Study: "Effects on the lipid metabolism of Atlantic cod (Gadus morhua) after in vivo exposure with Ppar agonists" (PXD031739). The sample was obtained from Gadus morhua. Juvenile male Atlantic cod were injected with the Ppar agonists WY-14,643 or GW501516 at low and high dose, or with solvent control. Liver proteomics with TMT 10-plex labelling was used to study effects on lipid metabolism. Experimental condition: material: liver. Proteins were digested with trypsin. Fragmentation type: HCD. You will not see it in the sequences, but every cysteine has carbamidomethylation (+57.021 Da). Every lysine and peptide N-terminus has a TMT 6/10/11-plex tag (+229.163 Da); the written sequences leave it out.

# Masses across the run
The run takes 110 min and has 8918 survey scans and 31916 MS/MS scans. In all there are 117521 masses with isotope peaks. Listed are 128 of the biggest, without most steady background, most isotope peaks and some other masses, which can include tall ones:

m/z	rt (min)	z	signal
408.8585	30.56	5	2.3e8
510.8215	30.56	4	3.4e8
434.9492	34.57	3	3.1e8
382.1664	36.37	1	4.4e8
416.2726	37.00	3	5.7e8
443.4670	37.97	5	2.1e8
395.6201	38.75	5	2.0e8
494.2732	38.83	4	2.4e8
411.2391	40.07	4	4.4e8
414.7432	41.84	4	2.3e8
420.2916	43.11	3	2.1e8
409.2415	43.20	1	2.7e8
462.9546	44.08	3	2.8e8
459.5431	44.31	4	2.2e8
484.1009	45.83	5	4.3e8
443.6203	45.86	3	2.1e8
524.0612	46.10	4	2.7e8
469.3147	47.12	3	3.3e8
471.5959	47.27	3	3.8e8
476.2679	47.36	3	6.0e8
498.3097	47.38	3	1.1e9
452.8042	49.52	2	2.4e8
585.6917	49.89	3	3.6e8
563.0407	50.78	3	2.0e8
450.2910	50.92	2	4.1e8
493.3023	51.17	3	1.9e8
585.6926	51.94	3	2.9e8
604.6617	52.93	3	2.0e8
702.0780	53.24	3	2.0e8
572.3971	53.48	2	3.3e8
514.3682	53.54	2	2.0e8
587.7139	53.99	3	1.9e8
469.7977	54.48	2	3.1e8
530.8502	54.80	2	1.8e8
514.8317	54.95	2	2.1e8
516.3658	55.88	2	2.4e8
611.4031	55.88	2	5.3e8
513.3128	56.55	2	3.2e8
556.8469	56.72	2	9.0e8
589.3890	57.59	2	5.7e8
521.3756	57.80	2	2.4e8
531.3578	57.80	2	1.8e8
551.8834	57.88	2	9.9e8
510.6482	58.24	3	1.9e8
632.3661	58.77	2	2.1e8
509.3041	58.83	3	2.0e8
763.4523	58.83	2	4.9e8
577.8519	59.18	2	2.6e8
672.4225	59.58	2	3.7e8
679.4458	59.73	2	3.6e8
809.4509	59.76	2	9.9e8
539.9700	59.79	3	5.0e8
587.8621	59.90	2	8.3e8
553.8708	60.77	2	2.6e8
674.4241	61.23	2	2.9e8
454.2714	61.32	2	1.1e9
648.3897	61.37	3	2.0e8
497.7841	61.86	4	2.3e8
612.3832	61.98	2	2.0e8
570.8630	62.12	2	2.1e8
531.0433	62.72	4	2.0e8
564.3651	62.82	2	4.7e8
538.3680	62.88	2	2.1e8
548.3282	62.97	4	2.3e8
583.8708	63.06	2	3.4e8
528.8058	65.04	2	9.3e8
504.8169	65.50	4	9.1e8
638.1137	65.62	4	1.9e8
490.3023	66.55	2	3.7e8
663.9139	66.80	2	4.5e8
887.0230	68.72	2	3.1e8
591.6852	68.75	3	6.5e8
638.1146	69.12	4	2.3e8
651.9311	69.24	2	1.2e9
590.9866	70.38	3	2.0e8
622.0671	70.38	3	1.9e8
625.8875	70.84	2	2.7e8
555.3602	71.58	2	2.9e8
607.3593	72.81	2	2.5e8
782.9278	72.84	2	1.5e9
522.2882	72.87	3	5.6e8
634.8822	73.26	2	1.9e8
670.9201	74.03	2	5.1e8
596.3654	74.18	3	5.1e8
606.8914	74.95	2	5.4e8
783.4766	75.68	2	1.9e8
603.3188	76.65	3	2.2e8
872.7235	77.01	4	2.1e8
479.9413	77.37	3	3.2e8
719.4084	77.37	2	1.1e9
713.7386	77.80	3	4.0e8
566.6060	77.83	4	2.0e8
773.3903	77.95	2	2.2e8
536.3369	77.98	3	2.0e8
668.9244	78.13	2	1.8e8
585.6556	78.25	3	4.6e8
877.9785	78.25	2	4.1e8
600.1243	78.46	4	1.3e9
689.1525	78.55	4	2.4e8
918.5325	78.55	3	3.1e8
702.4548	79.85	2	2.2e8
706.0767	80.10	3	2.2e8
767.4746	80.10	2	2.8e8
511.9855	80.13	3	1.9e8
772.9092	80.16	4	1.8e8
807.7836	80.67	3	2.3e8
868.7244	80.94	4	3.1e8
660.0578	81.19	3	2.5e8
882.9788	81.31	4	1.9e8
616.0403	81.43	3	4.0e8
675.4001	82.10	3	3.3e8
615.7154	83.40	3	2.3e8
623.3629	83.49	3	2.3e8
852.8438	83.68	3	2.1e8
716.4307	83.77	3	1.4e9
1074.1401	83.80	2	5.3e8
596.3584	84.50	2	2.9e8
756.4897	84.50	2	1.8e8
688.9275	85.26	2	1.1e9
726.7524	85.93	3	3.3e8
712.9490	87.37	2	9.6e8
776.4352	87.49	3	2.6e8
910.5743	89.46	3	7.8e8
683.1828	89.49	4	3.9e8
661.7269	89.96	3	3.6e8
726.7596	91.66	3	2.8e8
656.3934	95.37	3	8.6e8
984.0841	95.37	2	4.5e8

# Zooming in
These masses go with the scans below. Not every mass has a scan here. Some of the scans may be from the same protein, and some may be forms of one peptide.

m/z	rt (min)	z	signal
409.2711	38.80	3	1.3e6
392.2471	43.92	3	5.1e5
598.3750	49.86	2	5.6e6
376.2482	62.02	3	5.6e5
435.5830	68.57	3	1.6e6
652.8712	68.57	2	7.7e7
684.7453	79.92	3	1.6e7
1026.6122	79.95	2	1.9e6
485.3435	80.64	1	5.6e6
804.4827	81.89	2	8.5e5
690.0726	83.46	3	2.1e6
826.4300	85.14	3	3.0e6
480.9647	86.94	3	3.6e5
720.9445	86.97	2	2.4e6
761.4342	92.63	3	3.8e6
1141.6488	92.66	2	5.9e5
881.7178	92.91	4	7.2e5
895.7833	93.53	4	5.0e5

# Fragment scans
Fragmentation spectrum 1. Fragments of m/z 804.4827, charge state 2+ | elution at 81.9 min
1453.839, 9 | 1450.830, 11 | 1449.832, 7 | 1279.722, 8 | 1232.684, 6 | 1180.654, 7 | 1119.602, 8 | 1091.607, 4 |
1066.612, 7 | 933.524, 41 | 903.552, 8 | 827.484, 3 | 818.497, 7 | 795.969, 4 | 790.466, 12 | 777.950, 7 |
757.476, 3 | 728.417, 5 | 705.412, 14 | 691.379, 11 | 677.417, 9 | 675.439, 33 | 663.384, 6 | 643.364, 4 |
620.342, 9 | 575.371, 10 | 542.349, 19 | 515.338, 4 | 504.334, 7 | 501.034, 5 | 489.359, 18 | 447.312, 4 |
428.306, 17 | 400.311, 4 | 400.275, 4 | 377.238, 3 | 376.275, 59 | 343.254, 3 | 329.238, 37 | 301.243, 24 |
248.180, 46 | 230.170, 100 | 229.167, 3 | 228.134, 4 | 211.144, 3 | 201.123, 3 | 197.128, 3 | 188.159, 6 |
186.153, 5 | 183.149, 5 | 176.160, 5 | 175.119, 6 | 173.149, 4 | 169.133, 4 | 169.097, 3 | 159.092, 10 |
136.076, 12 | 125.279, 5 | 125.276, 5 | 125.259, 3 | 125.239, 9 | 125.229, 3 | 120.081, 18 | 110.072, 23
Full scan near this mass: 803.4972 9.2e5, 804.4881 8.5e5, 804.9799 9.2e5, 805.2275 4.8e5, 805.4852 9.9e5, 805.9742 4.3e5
Ion assignments: y1 +K 376.275, y2 +I 489.359, y3 +W 675.439, y4 +D 790.466, y5 +L 903.552, y6 +Y 1066.612, y7 +N 1180.654, y8 +V 1279.722, b1 +V 329.238, b2 +V 428.306, b3 +N 542.349, b4 +Y 705.412, b5 +L 818.497, b6 +D 933.524, b7 +W 1119.602, b8 +I 1232.684, a1 301.243, a2 400.311, a4 677.417, a7 1091.607, prec-17^2 795.969, imm. Y 136.076, imm. W 159.092, tag ion 230.170
Peptide call: VVNYLDWIK
Confidence: secure
From: complement subcomponent C1r (A0A8C5FWI7)

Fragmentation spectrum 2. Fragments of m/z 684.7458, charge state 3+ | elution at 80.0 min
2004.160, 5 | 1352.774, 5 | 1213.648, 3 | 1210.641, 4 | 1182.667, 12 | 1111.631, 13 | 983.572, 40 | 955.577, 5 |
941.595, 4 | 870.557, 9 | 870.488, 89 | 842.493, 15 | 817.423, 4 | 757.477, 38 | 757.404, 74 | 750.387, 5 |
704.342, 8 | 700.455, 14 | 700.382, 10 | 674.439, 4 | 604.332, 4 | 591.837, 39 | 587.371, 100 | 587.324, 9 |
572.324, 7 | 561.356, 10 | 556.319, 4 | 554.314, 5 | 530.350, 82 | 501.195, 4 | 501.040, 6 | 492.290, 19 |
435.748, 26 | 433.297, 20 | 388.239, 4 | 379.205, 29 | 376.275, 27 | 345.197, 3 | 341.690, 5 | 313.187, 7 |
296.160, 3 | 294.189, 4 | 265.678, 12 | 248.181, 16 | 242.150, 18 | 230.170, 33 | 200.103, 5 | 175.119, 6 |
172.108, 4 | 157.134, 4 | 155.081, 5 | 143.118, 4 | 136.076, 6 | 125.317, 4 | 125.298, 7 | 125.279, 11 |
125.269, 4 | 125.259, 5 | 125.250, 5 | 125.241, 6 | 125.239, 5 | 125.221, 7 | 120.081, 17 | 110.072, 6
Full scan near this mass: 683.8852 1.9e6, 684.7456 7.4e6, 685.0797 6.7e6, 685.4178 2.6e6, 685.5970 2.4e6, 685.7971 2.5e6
Ion assignments: y1 +K 376.275, y2 +G 433.297, y3 +P 530.350, y3^2 265.678, y4 +G 587.371, y4^2 294.189, y5 +L 700.455, y6 +G 757.477, y7 +L 870.557, y8 +A 941.595, b2 +TG 388.239, b4 +PS 572.324, b5 +Q 700.382, b6 +G 757.404, b7 +L 870.488, b8 +L 983.572, b9 +Q 1111.631, b10 +A 1182.667, b12 +LG 1352.774, b4-18 554.314, a7 842.493, a8 955.577, internal GP 155.081, internal QA-28 172.108, internal QA 200.103, internal LQ 242.150, internal LQA 313.187, tag ion 230.170
Peptide call: TGPSQGLLQALGLGPGK
Confidence: secure
From: Acetylserotonin O-methyltransferase-like (ASMTL, A0A8C5CV78)

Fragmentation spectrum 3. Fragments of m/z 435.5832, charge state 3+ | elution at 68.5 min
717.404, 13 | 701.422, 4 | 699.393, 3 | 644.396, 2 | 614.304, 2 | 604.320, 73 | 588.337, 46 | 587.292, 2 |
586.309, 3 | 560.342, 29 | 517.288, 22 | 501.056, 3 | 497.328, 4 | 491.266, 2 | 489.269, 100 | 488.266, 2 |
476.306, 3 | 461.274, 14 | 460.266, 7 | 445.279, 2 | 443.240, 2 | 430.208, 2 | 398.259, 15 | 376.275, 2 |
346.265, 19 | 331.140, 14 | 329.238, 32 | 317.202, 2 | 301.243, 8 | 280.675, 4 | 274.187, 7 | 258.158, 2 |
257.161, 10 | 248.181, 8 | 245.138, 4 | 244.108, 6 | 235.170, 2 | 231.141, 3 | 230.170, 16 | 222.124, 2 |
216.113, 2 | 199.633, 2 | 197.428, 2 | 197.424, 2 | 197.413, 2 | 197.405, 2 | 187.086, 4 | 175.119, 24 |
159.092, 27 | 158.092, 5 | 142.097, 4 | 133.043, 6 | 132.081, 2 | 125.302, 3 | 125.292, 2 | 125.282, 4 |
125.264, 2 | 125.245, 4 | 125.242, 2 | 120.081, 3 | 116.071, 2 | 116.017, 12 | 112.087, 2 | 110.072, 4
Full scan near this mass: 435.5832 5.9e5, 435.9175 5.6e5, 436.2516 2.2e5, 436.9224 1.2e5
Ion assignments: y1 +R 175.119, y2 +V 274.187, y3 +W 460.266, y4 +G 517.288, y5 +S 604.320, y6 +L 717.404, b1 +V 329.238, b2 +C 489.269, b3 +V 588.337, b4 +L 701.422, y1-17 158.092, y2-17 257.161, y3-17 443.240, y3-17^2 222.124, y5-18 586.309, y5-17 587.292, y6-18 699.393, a1 301.243, a2 461.274, a3 560.342, internal GW-28 216.113, internal GW 244.108, internal SGW 331.140, internal SGWV 430.208, imm. R-17 112.087, imm. C(cam) 133.043, imm. W 159.092, tag ion 230.170
Peptide call: VCVLSGWVR
Confidence: secure
From: Trypsin-1 (P16049)

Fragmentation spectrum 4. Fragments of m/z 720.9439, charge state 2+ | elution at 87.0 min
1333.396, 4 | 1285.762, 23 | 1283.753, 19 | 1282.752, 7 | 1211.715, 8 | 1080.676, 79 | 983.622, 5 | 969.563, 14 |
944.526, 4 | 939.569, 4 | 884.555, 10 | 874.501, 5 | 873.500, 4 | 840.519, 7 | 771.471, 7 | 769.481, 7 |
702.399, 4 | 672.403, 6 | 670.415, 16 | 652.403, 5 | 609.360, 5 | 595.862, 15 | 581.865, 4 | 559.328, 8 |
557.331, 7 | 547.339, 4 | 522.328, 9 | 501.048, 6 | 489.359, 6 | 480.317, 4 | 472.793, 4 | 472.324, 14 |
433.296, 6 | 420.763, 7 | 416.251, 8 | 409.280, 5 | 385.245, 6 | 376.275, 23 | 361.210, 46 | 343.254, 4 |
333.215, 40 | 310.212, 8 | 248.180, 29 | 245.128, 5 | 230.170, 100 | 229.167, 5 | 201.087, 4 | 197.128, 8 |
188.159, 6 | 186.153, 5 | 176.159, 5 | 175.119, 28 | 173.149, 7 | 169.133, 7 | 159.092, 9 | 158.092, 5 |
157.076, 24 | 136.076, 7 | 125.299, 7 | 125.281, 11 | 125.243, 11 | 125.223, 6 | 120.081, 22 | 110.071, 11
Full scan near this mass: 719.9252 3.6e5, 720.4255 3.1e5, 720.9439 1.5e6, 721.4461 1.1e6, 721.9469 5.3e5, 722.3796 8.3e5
Ion assignments: y1 +R 175.119, y4 +LLA 472.324, y6 +AE 672.403, y7 +V 771.471, y8 +L 884.555, y9 +V 983.622, y10 +P 1080.676, b1 +M 361.210, b3 +PV 557.331, b4 +L 670.415, b5 +V 769.481, b6 +A 840.519, b7 +E 969.563, y1-17 158.092, b4-18 652.403, a1 333.215, internal PVL 310.212, internal PVLV 409.280, internal PVLVA 480.317, internal PVLVAE 609.360, tag ion 230.170
Peptide call: MPVLVAELLAR
Confidence: secure
From: Dipeptidase (dpep1, A0A8C5CF61)

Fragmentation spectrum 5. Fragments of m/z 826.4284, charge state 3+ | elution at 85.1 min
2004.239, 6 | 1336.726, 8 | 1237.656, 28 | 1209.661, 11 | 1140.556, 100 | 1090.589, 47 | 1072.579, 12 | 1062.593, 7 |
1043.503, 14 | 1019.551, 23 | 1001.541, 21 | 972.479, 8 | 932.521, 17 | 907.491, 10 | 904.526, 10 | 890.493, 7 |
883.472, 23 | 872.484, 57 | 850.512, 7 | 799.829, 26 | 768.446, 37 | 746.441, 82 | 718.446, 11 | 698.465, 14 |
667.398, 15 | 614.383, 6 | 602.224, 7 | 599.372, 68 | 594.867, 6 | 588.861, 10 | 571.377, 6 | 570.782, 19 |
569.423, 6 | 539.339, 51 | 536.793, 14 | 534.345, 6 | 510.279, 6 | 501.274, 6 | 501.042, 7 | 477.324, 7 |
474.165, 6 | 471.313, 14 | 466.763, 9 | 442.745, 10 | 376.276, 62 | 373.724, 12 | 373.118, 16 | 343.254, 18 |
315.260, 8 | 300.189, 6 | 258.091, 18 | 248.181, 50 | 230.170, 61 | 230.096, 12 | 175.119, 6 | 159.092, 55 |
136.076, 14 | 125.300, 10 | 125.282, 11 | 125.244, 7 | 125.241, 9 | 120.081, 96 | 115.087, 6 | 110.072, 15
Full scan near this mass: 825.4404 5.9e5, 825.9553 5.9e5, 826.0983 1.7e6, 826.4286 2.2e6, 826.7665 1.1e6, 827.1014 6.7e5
Ion assignments: y1 +K 376.276, y2 +Y 539.339, y3 +Q 667.398, y4 +T 768.446, y5 +D 883.472, y6 +C 1043.503, y7 +P 1140.556, y7^2 570.782, b1 +L 343.254, b3 +GA 471.313, b4 +Q 599.372, b5 +F 746.441, b6 +W 932.521, b7 +S 1019.551, b8 +A 1090.589, b9 +F 1237.656, b10 +V 1336.726, b7-18 1001.541, b8-18 1072.579, a1 315.260, a4 571.377, a5 718.446, a6 904.526, a8 1062.593, a9 1209.661, internal PC-28 230.096, internal PC 258.091, internal PCD 373.118, internal PCDT 474.165, internal PCDTQ 602.224, imm. F 120.081, imm. Y 136.076, imm. W 159.092, tag ion 230.170
Peptide call: LGAQFWSAFVPCDTQYK as its M+1 isotope
Confidence: secure
From: Dipeptidase (dpep1, A0A8C5CF61)

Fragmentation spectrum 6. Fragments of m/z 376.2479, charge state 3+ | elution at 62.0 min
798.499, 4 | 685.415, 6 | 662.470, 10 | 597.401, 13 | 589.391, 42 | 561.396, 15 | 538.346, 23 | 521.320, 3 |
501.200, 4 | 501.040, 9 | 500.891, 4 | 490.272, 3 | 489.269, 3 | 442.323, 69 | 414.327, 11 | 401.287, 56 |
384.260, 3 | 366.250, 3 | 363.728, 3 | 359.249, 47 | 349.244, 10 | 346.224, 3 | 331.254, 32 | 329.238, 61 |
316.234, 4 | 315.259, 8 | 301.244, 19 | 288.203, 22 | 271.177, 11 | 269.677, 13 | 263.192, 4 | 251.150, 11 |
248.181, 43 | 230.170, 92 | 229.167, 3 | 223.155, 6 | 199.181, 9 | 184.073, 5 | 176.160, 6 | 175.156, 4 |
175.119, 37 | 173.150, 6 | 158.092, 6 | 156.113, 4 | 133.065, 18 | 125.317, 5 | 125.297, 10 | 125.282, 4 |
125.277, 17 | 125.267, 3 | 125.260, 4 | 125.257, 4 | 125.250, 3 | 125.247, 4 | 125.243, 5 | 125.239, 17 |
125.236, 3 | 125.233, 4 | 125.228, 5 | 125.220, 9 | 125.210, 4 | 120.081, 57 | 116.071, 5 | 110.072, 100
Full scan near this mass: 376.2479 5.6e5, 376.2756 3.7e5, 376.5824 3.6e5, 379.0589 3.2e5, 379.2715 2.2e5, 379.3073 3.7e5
Ion assignments: y1 +R 175.119, y2 +L 288.203, y3 +L 401.287, y4 +H 538.346, y4^2 269.677, y5 +F 685.415, y6 +L 798.499, b1 +V 329.238, b2 +L 442.323, b3 +F 589.391, b4^2 +H 363.728, y1-17 158.092, y2-17 271.177, y3-17 384.260, y4-17 521.320, a1 301.244, a2 414.327, a3 561.396, internal HL-28 223.155, internal HL 251.150, imm. H 110.072, imm. F 120.081, tag ion 230.170
Peptide call: VLFHLLR
Confidence: secure
From: Metal transporter (LOC115531914, A0A8C5BJ22)

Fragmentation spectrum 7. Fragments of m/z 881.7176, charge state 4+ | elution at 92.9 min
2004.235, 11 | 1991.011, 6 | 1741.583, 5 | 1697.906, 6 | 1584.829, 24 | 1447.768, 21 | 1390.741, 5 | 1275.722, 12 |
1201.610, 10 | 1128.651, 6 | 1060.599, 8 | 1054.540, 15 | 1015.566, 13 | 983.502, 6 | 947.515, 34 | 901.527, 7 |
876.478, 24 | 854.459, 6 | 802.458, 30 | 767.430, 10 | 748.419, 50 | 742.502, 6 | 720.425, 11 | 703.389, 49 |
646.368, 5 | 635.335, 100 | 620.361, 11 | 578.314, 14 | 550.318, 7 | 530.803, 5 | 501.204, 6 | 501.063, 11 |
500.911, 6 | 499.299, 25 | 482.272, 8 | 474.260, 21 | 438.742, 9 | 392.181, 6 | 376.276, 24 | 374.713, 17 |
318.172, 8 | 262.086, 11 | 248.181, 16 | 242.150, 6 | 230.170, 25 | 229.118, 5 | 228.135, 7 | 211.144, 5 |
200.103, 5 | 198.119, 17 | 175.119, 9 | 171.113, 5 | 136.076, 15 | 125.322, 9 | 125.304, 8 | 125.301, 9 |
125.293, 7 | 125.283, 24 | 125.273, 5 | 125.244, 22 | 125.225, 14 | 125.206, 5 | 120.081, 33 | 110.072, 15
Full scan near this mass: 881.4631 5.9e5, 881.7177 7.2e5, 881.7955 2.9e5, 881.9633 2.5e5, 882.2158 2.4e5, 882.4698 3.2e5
Ion assignments: y1 +R 175.119, y4 +PLN 499.299, y5 +F 646.368, y6 +G 703.389, y7 +V 802.458, y8 +V 901.527, y9 +N 1015.566, y10 +L 1128.651, y11 +F 1275.722, y12 +D 1390.741, y13 +G 1447.768, y14 +H 1584.829, y15 +I 1697.906, b4 578.314, b5 +G 635.335, b6 +I 748.419, b7 +Q 876.478, b8 +A 947.515, b9 +L 1060.599, y4-17 482.272, a4 550.318, a6 720.425, internal GI 171.113, internal QA 200.103, internal PL 211.144, internal LN 228.135, internal VE 229.118, internal IQ 242.150, internal GGM(ox) 262.086, internal VEY 392.181, imm. H 110.072, imm. F 120.081, imm. Y 136.076, tag ion 230.170
Peptide call: AGGYGIQALGGM(ox)LVEYIHGDFLNVVGFPLNR as its M+1 isotope
Confidence: secure
From: Acetylserotonin O-methyltransferase-like (ASMTL, A0A8C5CV78)

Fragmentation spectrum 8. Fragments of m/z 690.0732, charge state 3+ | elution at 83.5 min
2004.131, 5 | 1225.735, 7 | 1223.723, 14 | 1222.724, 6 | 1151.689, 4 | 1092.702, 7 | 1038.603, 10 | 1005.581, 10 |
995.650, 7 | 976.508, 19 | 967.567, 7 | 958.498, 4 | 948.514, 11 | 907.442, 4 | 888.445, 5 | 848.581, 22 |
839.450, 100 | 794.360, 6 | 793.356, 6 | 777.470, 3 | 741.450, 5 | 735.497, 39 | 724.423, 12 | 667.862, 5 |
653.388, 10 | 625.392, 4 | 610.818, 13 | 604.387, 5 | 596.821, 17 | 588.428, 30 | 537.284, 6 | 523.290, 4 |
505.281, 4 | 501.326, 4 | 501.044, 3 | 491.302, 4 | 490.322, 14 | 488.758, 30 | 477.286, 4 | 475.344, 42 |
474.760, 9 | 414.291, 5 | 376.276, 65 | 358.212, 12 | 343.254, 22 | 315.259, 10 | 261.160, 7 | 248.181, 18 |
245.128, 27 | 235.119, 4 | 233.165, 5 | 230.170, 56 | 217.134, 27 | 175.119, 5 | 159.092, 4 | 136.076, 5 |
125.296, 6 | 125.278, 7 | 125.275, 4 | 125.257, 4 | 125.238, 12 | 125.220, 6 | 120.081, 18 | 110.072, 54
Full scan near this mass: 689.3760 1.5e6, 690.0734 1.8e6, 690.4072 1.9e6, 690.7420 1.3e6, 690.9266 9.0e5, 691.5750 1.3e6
Ion assignments: y1 +K 376.276, y2 +V 475.344, y3 +L 588.428, y4 +F 735.497, y5 +L 848.581, y6 +F 995.650, y7 +P 1092.702, b1 +L 343.254, b2 +F 490.322, b3 +Y 653.388, b4 +A 724.423, b5 +D 839.450, b6 +H 976.508, b6^2 488.758, b7^2 +P 537.284, b8^2 +F 610.818, b6-18 958.498, a1 315.259, a3 625.392, a6 948.514, internal PF-28 217.134, internal FL-28 233.165, internal HP 235.119, internal PF 245.128, internal FL 261.160, internal PFL 358.212, internal PFLF 505.281, imm. H 110.072, imm. F 120.081, imm. Y 136.076, tag ion 230.170
Peptide call: LFYADHPFLFLVK
Confidence: secure
From: Serpin H1 (serpinh1a, A0A8C4Z6J0)

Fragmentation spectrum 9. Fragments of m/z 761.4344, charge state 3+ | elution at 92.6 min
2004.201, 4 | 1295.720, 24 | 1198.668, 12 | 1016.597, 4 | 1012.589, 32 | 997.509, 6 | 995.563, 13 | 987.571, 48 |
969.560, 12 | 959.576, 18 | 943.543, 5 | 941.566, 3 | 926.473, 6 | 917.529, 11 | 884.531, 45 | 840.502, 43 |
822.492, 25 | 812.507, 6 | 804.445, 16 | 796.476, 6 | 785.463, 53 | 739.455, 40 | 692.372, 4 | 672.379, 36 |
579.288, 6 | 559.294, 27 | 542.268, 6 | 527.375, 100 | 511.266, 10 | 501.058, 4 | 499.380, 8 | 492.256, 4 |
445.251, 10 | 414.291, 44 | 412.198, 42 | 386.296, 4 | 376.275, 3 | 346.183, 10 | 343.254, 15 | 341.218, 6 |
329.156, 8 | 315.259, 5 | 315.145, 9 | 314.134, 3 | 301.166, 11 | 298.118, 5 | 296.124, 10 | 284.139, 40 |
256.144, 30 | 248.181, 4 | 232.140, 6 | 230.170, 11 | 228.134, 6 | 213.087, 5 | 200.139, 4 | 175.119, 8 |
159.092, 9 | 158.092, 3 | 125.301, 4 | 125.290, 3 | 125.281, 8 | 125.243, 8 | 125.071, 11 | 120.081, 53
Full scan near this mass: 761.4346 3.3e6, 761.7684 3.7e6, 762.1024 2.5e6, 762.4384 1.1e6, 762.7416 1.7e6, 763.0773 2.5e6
Ion assignments: y1 +R 175.119, y2 +G 232.140, y3 +N 346.183, y4 +V 445.251, y5 +N 559.294, y6 +L 672.379, y7 +L 785.463, y8 +V 884.531, y9 +Q 1012.589, y10 +W 1198.668, y11 +P 1295.720, b1 +L 343.254, b2 +A 414.291, b3 +L 527.375, b5 +PD 739.455, b6 +T 840.502, b7 +F 987.571, y1-17 158.092, y3-17 329.156, y5-17 542.268, y9-17 995.563, b6-18 822.492, b7-18 969.560, a1 315.259, a2 386.296, a3 499.380, a6 812.507, a7 959.576, internal QV-28 200.139, internal PD 213.087, internal QV 228.134, internal PW-28 256.144, internal PW 284.139, internal PDT-18 296.124, internal PDT 314.134, internal WQ 315.145, internal QVL 341.218, internal PWQ 412.198, internal PWQV 511.266, imm. F 120.081, imm. W 159.092, tag ion 230.170
Peptide call: LALPDTFPWQVLLNVNGR
Confidence: secure
From: complement subcomponent C1r (A0A8C5FWI7)

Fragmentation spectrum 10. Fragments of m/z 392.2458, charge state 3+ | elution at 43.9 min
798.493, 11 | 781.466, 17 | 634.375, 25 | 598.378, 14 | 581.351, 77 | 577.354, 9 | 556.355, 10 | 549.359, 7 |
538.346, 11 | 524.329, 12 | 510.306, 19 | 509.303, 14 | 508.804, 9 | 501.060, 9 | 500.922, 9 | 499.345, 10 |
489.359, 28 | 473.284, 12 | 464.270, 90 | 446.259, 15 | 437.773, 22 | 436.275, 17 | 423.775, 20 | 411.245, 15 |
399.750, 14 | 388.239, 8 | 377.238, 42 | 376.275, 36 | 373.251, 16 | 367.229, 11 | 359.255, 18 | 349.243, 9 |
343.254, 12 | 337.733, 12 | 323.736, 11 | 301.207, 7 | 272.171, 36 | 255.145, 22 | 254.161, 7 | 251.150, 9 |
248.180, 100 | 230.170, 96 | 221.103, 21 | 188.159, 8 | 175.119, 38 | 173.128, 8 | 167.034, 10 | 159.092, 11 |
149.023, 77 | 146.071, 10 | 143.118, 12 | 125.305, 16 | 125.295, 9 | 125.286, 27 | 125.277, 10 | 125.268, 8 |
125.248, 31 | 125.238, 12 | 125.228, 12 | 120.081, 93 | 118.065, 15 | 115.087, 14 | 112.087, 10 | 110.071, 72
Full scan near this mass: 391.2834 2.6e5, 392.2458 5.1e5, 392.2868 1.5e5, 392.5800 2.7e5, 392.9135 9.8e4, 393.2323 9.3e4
Ion assignments: y1 +R 175.119, y2 +P 272.171, y5 +GLR 598.378, y7 +SI 798.493, y7^2 399.750, b1 +F 377.238, b2 +S 464.270, b3 +I 577.354, b4 +G 634.375, y2-18 254.161, y2-17 255.145, y3-17 411.245, y4-17 524.329, y5-17 581.351, y7-17 781.466, b2-18 446.259, a1 349.243, a2 436.275, a3 549.359, imm. R-17 112.087, imm. F 120.081, tag ion 230.170
Peptide call: FSIGLRPR
Confidence: secure
From: Inner nuclear membrane protein Man1 (lemd3, A0A8C5FG81)

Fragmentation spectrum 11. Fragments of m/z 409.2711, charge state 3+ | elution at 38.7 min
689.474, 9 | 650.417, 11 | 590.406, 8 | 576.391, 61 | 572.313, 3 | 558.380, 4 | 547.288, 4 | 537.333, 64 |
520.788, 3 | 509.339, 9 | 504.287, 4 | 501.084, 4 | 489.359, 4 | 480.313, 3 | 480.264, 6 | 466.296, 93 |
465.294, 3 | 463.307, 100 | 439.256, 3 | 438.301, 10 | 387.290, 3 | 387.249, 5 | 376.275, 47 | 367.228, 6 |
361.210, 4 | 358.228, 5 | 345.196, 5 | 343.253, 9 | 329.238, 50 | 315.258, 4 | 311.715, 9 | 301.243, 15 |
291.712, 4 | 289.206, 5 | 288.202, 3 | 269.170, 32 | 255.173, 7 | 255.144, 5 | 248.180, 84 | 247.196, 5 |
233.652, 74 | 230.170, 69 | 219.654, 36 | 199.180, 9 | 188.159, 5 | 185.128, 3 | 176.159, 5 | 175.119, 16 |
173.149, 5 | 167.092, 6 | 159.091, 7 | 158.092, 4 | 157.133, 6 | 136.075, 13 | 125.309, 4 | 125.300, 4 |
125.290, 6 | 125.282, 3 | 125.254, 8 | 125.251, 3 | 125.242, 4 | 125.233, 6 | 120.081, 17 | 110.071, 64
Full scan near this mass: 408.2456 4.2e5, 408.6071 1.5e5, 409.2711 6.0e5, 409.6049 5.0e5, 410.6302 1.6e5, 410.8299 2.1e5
Ion assignments: y1 +K 376.275, y2 +S 463.307, y3 +L 576.391, y4 +L 689.474, b1 +V 329.238, b2 +H 466.296, b2^2 233.652, b3 +A 537.333, b3^2 269.170, b4 +L 650.417, y3-18 558.380, a1 301.243, a2 438.301, a3 509.339, internal AL-28 157.133, internal AL 185.128, imm. H 110.071, tag ion 230.170
Peptide call: VHALLSK
Confidence: secure
From: Acetylserotonin O-methyltransferase-like (ASMTL, A0A8C5CV78)

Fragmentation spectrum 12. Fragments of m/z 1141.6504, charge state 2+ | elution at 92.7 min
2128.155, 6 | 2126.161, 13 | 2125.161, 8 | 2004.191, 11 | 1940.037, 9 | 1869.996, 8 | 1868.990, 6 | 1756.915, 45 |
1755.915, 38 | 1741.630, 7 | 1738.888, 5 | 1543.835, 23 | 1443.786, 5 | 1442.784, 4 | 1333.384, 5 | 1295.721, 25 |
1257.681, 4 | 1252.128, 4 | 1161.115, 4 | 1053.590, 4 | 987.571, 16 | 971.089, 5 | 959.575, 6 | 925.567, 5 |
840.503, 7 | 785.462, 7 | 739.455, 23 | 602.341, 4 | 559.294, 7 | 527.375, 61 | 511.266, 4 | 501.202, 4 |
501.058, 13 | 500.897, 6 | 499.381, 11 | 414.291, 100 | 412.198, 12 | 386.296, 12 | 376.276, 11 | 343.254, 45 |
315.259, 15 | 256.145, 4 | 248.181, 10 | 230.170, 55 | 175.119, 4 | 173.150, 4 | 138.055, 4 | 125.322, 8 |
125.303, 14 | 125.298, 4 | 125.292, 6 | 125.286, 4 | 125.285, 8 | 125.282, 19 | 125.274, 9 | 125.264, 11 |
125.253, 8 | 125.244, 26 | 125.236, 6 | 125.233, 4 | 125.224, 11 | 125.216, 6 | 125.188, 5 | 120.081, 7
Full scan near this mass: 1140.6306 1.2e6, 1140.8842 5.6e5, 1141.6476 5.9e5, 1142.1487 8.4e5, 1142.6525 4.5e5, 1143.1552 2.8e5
The same neutral mass as scan 9, in a different charge state and at about the same time. The peaks in common include that scan's b3, b5, b6, b7, y1, y5, y7 and y11.
Ion assignments: y1 +R 175.119, y5 559.294, y7 +LL 785.462, y11 1295.721, y12 +F 1442.784, y13 +T 1543.835, y15 +PD 1755.915, y16 +L 1868.990, y17 +A 1940.037, b1 +L 343.254, b2 +A 414.291, b3 +L 527.375, b5 +PD 739.455, b6 +T 840.503, b7 +F 987.571, y15-17 1738.888, a1 315.259, a2 386.296, a3 499.381, a7 959.575, internal PWQ 412.198, internal PWQV 511.266, imm. F 120.081, tag ion 230.170, y12 13C 1443.786, y15 13C 1756.915, y16 13C 1869.996
Peptide call: LALPDTFPWQVLLNVNGR
Confidence: secure
From: complement subcomponent C1r (A0A8C5FWI7)

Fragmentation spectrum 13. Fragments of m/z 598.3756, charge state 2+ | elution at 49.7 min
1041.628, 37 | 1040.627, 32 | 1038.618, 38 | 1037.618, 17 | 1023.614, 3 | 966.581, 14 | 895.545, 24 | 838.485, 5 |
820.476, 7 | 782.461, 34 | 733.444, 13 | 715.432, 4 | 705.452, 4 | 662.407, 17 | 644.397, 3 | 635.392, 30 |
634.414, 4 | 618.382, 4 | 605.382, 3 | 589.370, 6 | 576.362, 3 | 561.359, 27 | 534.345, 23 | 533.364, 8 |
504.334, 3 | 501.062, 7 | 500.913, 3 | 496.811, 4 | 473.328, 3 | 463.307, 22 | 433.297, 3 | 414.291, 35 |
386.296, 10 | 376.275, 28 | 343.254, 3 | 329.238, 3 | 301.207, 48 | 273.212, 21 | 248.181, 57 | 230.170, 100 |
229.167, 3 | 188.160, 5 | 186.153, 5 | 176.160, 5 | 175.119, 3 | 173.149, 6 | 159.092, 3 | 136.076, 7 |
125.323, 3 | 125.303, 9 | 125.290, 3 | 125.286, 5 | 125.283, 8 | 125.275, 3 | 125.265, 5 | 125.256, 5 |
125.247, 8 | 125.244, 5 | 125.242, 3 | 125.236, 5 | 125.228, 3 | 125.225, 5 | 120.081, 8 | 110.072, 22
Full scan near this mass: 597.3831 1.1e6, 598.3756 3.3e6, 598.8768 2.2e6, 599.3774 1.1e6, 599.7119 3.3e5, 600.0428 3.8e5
Ion assignments: y1 +K 376.275, y2 +S 463.307, y3 +A 534.345, y4 +T 635.392, y5 +F 782.461, y6 +L 895.545, b1 +A 301.207, b2 +L 414.291, b3 +F 561.359, b4 +T 662.407, b5 +A 733.444, b6 +S 820.476, b4-18 644.397, b5-18 715.432, a1 273.212, a2 386.296, a3 533.364, a4 634.414, a5 705.452, prec-18^2 589.370, imm. F 120.081, tag ion 230.170
Peptide call: ALFTASK
Confidence: secure
From: Acetylserotonin O-methyltransferase-like (ASMTL, A0A8C5CV78)

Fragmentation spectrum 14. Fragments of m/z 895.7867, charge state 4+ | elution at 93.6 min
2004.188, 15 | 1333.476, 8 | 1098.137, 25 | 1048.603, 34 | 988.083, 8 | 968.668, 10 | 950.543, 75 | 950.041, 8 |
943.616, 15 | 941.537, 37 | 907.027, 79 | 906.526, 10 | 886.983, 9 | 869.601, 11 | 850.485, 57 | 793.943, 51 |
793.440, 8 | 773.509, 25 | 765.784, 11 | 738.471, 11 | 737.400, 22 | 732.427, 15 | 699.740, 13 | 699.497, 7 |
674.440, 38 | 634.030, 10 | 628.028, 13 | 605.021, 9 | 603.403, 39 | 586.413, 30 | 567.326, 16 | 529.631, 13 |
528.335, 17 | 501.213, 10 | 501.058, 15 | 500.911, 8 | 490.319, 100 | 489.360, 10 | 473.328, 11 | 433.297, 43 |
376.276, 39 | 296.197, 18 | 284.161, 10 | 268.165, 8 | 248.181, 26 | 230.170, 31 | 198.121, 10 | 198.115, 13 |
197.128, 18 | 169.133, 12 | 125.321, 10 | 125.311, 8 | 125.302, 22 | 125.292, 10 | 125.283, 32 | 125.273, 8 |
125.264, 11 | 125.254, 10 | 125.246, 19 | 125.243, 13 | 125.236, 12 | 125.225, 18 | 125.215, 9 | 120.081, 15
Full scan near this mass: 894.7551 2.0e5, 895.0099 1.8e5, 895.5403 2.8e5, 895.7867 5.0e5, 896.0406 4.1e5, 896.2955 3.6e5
Ion assignments: y1 +K 376.276, y2 +G 433.297, y3 +G 490.319, y4 +L 603.403, y5 +A 674.440, y6 +V 773.509, y8 +GL 943.616, b3 +VAQ 528.335, b9^2 737.400, b10^2 +I 793.943, b11^2 +L 850.485, b12^2 +I 907.027, b13^2 +S 950.543, b15^2 +PV 1048.603, b16^2 +V 1098.137, b13-18^2 941.537, internal PV-28 169.133, internal PV 197.128, internal SPV 284.161, internal PVV 296.197, tag ion 230.170
Peptide call: VAQEKDTENILISPVVVASALGLVALGGK as its M+1 isotope
Confidence: secure
From: Serpin H1 (serpinh1a, A0A8C4Z6J0)

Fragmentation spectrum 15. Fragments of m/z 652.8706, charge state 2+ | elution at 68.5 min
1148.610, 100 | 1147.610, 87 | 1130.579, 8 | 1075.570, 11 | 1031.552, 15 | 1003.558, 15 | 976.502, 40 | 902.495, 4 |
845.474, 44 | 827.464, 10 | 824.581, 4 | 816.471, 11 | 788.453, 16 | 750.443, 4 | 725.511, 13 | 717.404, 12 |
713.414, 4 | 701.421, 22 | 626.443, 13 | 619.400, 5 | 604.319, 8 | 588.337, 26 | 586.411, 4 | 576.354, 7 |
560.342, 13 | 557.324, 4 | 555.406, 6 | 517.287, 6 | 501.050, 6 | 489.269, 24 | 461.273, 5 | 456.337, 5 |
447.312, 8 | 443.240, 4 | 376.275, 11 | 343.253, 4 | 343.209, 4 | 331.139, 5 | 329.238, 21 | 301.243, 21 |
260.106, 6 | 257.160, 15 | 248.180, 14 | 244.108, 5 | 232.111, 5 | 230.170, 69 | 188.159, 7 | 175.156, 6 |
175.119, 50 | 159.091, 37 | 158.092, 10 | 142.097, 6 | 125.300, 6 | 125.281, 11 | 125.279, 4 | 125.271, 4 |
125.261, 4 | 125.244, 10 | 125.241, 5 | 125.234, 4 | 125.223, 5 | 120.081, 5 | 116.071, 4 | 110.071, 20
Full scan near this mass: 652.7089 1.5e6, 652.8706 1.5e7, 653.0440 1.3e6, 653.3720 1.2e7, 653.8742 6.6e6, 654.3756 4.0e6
Same neutral mass as scan 3, in a different charge state and at about the same time. The peaks in common include scan 3's b1, b2, b3, b4, y1, y4, y5 and y6.
Ion assignments: y1 +R 175.119, y4 +GWV 517.287, y5 +S 604.319, y6 +L 717.404, y7 +V 816.471, y8 +C 976.502, b1 +V 329.238, b2 +C 489.269, b3 +V 588.337, b4 +L 701.421, b5 +S 788.453, b6 +G 845.474, b7 +W 1031.552, y1-17 158.092, y2-17 257.160, y3-17 443.240, b6-18 827.464, a1 301.243, a2 461.273, a3 560.342, a7 1003.558, internal CV-28 232.111, internal GW 244.108, internal CV 260.106, internal SGW 331.139, imm. W 159.091, tag ion 230.170
Peptide call: VCVLSGWVR
Confidence: secure
From: Trypsin-1 (P16049)

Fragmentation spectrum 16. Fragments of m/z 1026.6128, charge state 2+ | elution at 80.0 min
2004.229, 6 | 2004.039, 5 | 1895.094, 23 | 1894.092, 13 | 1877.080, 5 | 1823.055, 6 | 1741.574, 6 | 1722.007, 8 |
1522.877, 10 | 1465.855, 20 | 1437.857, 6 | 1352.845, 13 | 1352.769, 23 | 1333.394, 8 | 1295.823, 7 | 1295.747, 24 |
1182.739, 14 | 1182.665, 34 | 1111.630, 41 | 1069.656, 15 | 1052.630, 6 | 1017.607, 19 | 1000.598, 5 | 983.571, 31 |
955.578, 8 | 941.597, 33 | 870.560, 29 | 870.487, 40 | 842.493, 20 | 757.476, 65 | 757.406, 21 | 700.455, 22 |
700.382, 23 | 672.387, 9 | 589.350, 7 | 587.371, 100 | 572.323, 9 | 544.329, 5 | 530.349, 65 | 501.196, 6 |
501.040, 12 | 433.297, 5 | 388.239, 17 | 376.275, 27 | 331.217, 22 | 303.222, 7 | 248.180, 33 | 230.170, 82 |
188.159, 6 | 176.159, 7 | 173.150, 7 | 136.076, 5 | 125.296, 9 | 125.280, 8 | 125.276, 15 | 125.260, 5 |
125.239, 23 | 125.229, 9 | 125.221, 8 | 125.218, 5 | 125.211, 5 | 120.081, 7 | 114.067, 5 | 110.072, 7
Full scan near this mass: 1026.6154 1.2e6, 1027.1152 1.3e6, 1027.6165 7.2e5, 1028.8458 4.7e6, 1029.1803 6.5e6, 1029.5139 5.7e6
Same neutral mass as scan 2, at another charge and at about the same time. Shared peaks include scan 2's y1, y2, y3, y4, y5, y6, y7 and y8.
Ion assignments: y1 +K 376.275, y2 +G 433.297, y3 +P 530.349, y4 +G 587.371, y5 +L 700.455, y6 +G 757.476, y7 +L 870.560, y8 +A 941.597, y9 +Q 1069.656, y10 +L 1182.739, y11 +L 1295.823, y12 +G 1352.845, y16 1722.007, b1 +T 331.217, b2 +G 388.239, b4 +PS 572.323, b5 +Q 700.382, b6 +G 757.406, b7 +L 870.487, b8 +L 983.571, b9 +Q 1111.630, b10 +A 1182.665, b11 +L 1295.747, b12 +G 1352.769, b13 +L 1465.855, b14 +G 1522.877, y9-17 1052.630, a1 303.222, a4 544.329, a5 672.387, a7 842.493, a8 955.578, a13 1437.857, prec-18^2 1017.607, tag ion 230.170
Peptide call: TGPSQGLLQALGLGPGK
Confidence: secure
From: Acetylserotonin O-methyltransferase-like (ASMTL, A0A8C5CV78)

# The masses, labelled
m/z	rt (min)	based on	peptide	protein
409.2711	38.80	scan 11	VHALLSK	ASMTL
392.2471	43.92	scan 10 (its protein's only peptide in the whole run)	FSIGLRPR	lemd3 (rests on one peptide)
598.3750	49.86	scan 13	ALFTASK	ASMTL
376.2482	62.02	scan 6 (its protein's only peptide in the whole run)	VLFHLLR	Metal transporter (A0A8C5BJ22) (rests on one peptide)
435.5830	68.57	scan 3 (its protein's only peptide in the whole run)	VCVLSGWVR	Trypsin-1 (P16049) (rests on one peptide)
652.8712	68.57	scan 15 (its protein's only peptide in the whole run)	VCVLSGWVR	Trypsin-1 (P16049) (rests on one peptide)
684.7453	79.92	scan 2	TGPSQGLLQALGLGPGK	ASMTL
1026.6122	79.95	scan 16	TGPSQGLLQALGLGPGK	ASMTL
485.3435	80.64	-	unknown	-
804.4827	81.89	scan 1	VVNYLDWIK	complement subcomponent C1r (A0A8C5FWI7)
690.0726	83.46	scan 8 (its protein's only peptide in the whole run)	LFYADHPFLFLVK	serpinh1a (rests on one peptide)
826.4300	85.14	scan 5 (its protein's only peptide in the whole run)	LGAQFWSAFVPCDTQYK as its M+1 isotope	dpep1 (rests on one peptide)
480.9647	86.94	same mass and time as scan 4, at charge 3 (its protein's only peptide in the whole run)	MPVLVAELLAR	dpep1 (rests on one peptide)
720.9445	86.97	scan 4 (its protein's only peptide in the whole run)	MPVLVAELLAR	dpep1 (rests on one peptide)
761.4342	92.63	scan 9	LALPDTFPWQVLLNVNGR	complement subcomponent C1r (A0A8C5FWI7)
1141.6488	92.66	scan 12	LALPDTFPWQVLLNVNGR	complement subcomponent C1r (A0A8C5FWI7)
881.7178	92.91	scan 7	AGGYGIQALGGM(ox)LVEYIHGDFLNVVGFPLNR as its M+1 isotope	ASMTL
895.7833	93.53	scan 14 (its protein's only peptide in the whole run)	VAQEKDTENILISPVVVASALGLVALGGK as its M+1 isotope	serpinh1a (rests on one peptide)

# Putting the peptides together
- Scans 1, 9 and 12: 2 peptides of complement subcomponent C1r (A0A8C5FWI7). These scans cover residues 459-476 and 679-687 of its 695 residues.
- Scans 2, 7, 11, 13 and 16: 4 peptides of Acetylserotonin O-methyltransferase-like (ASMTL, A0A8C5CV78). These scans cover residues 184-214, 356-362, 594-600 and 623-639 of its 675 residues.
- Scans 4 and 5: 2 peptides of Dipeptidase (dpep1, A0A8C5CF61). These scans cover residues 84-100 and 329-339 of its 426 residues.
- Scans 8 and 14: 2 peptides of Serpin H1 (serpinh1a, A0A8C4Z6J0). These scans cover residues 50-78 and 373-385 of its 410 residues.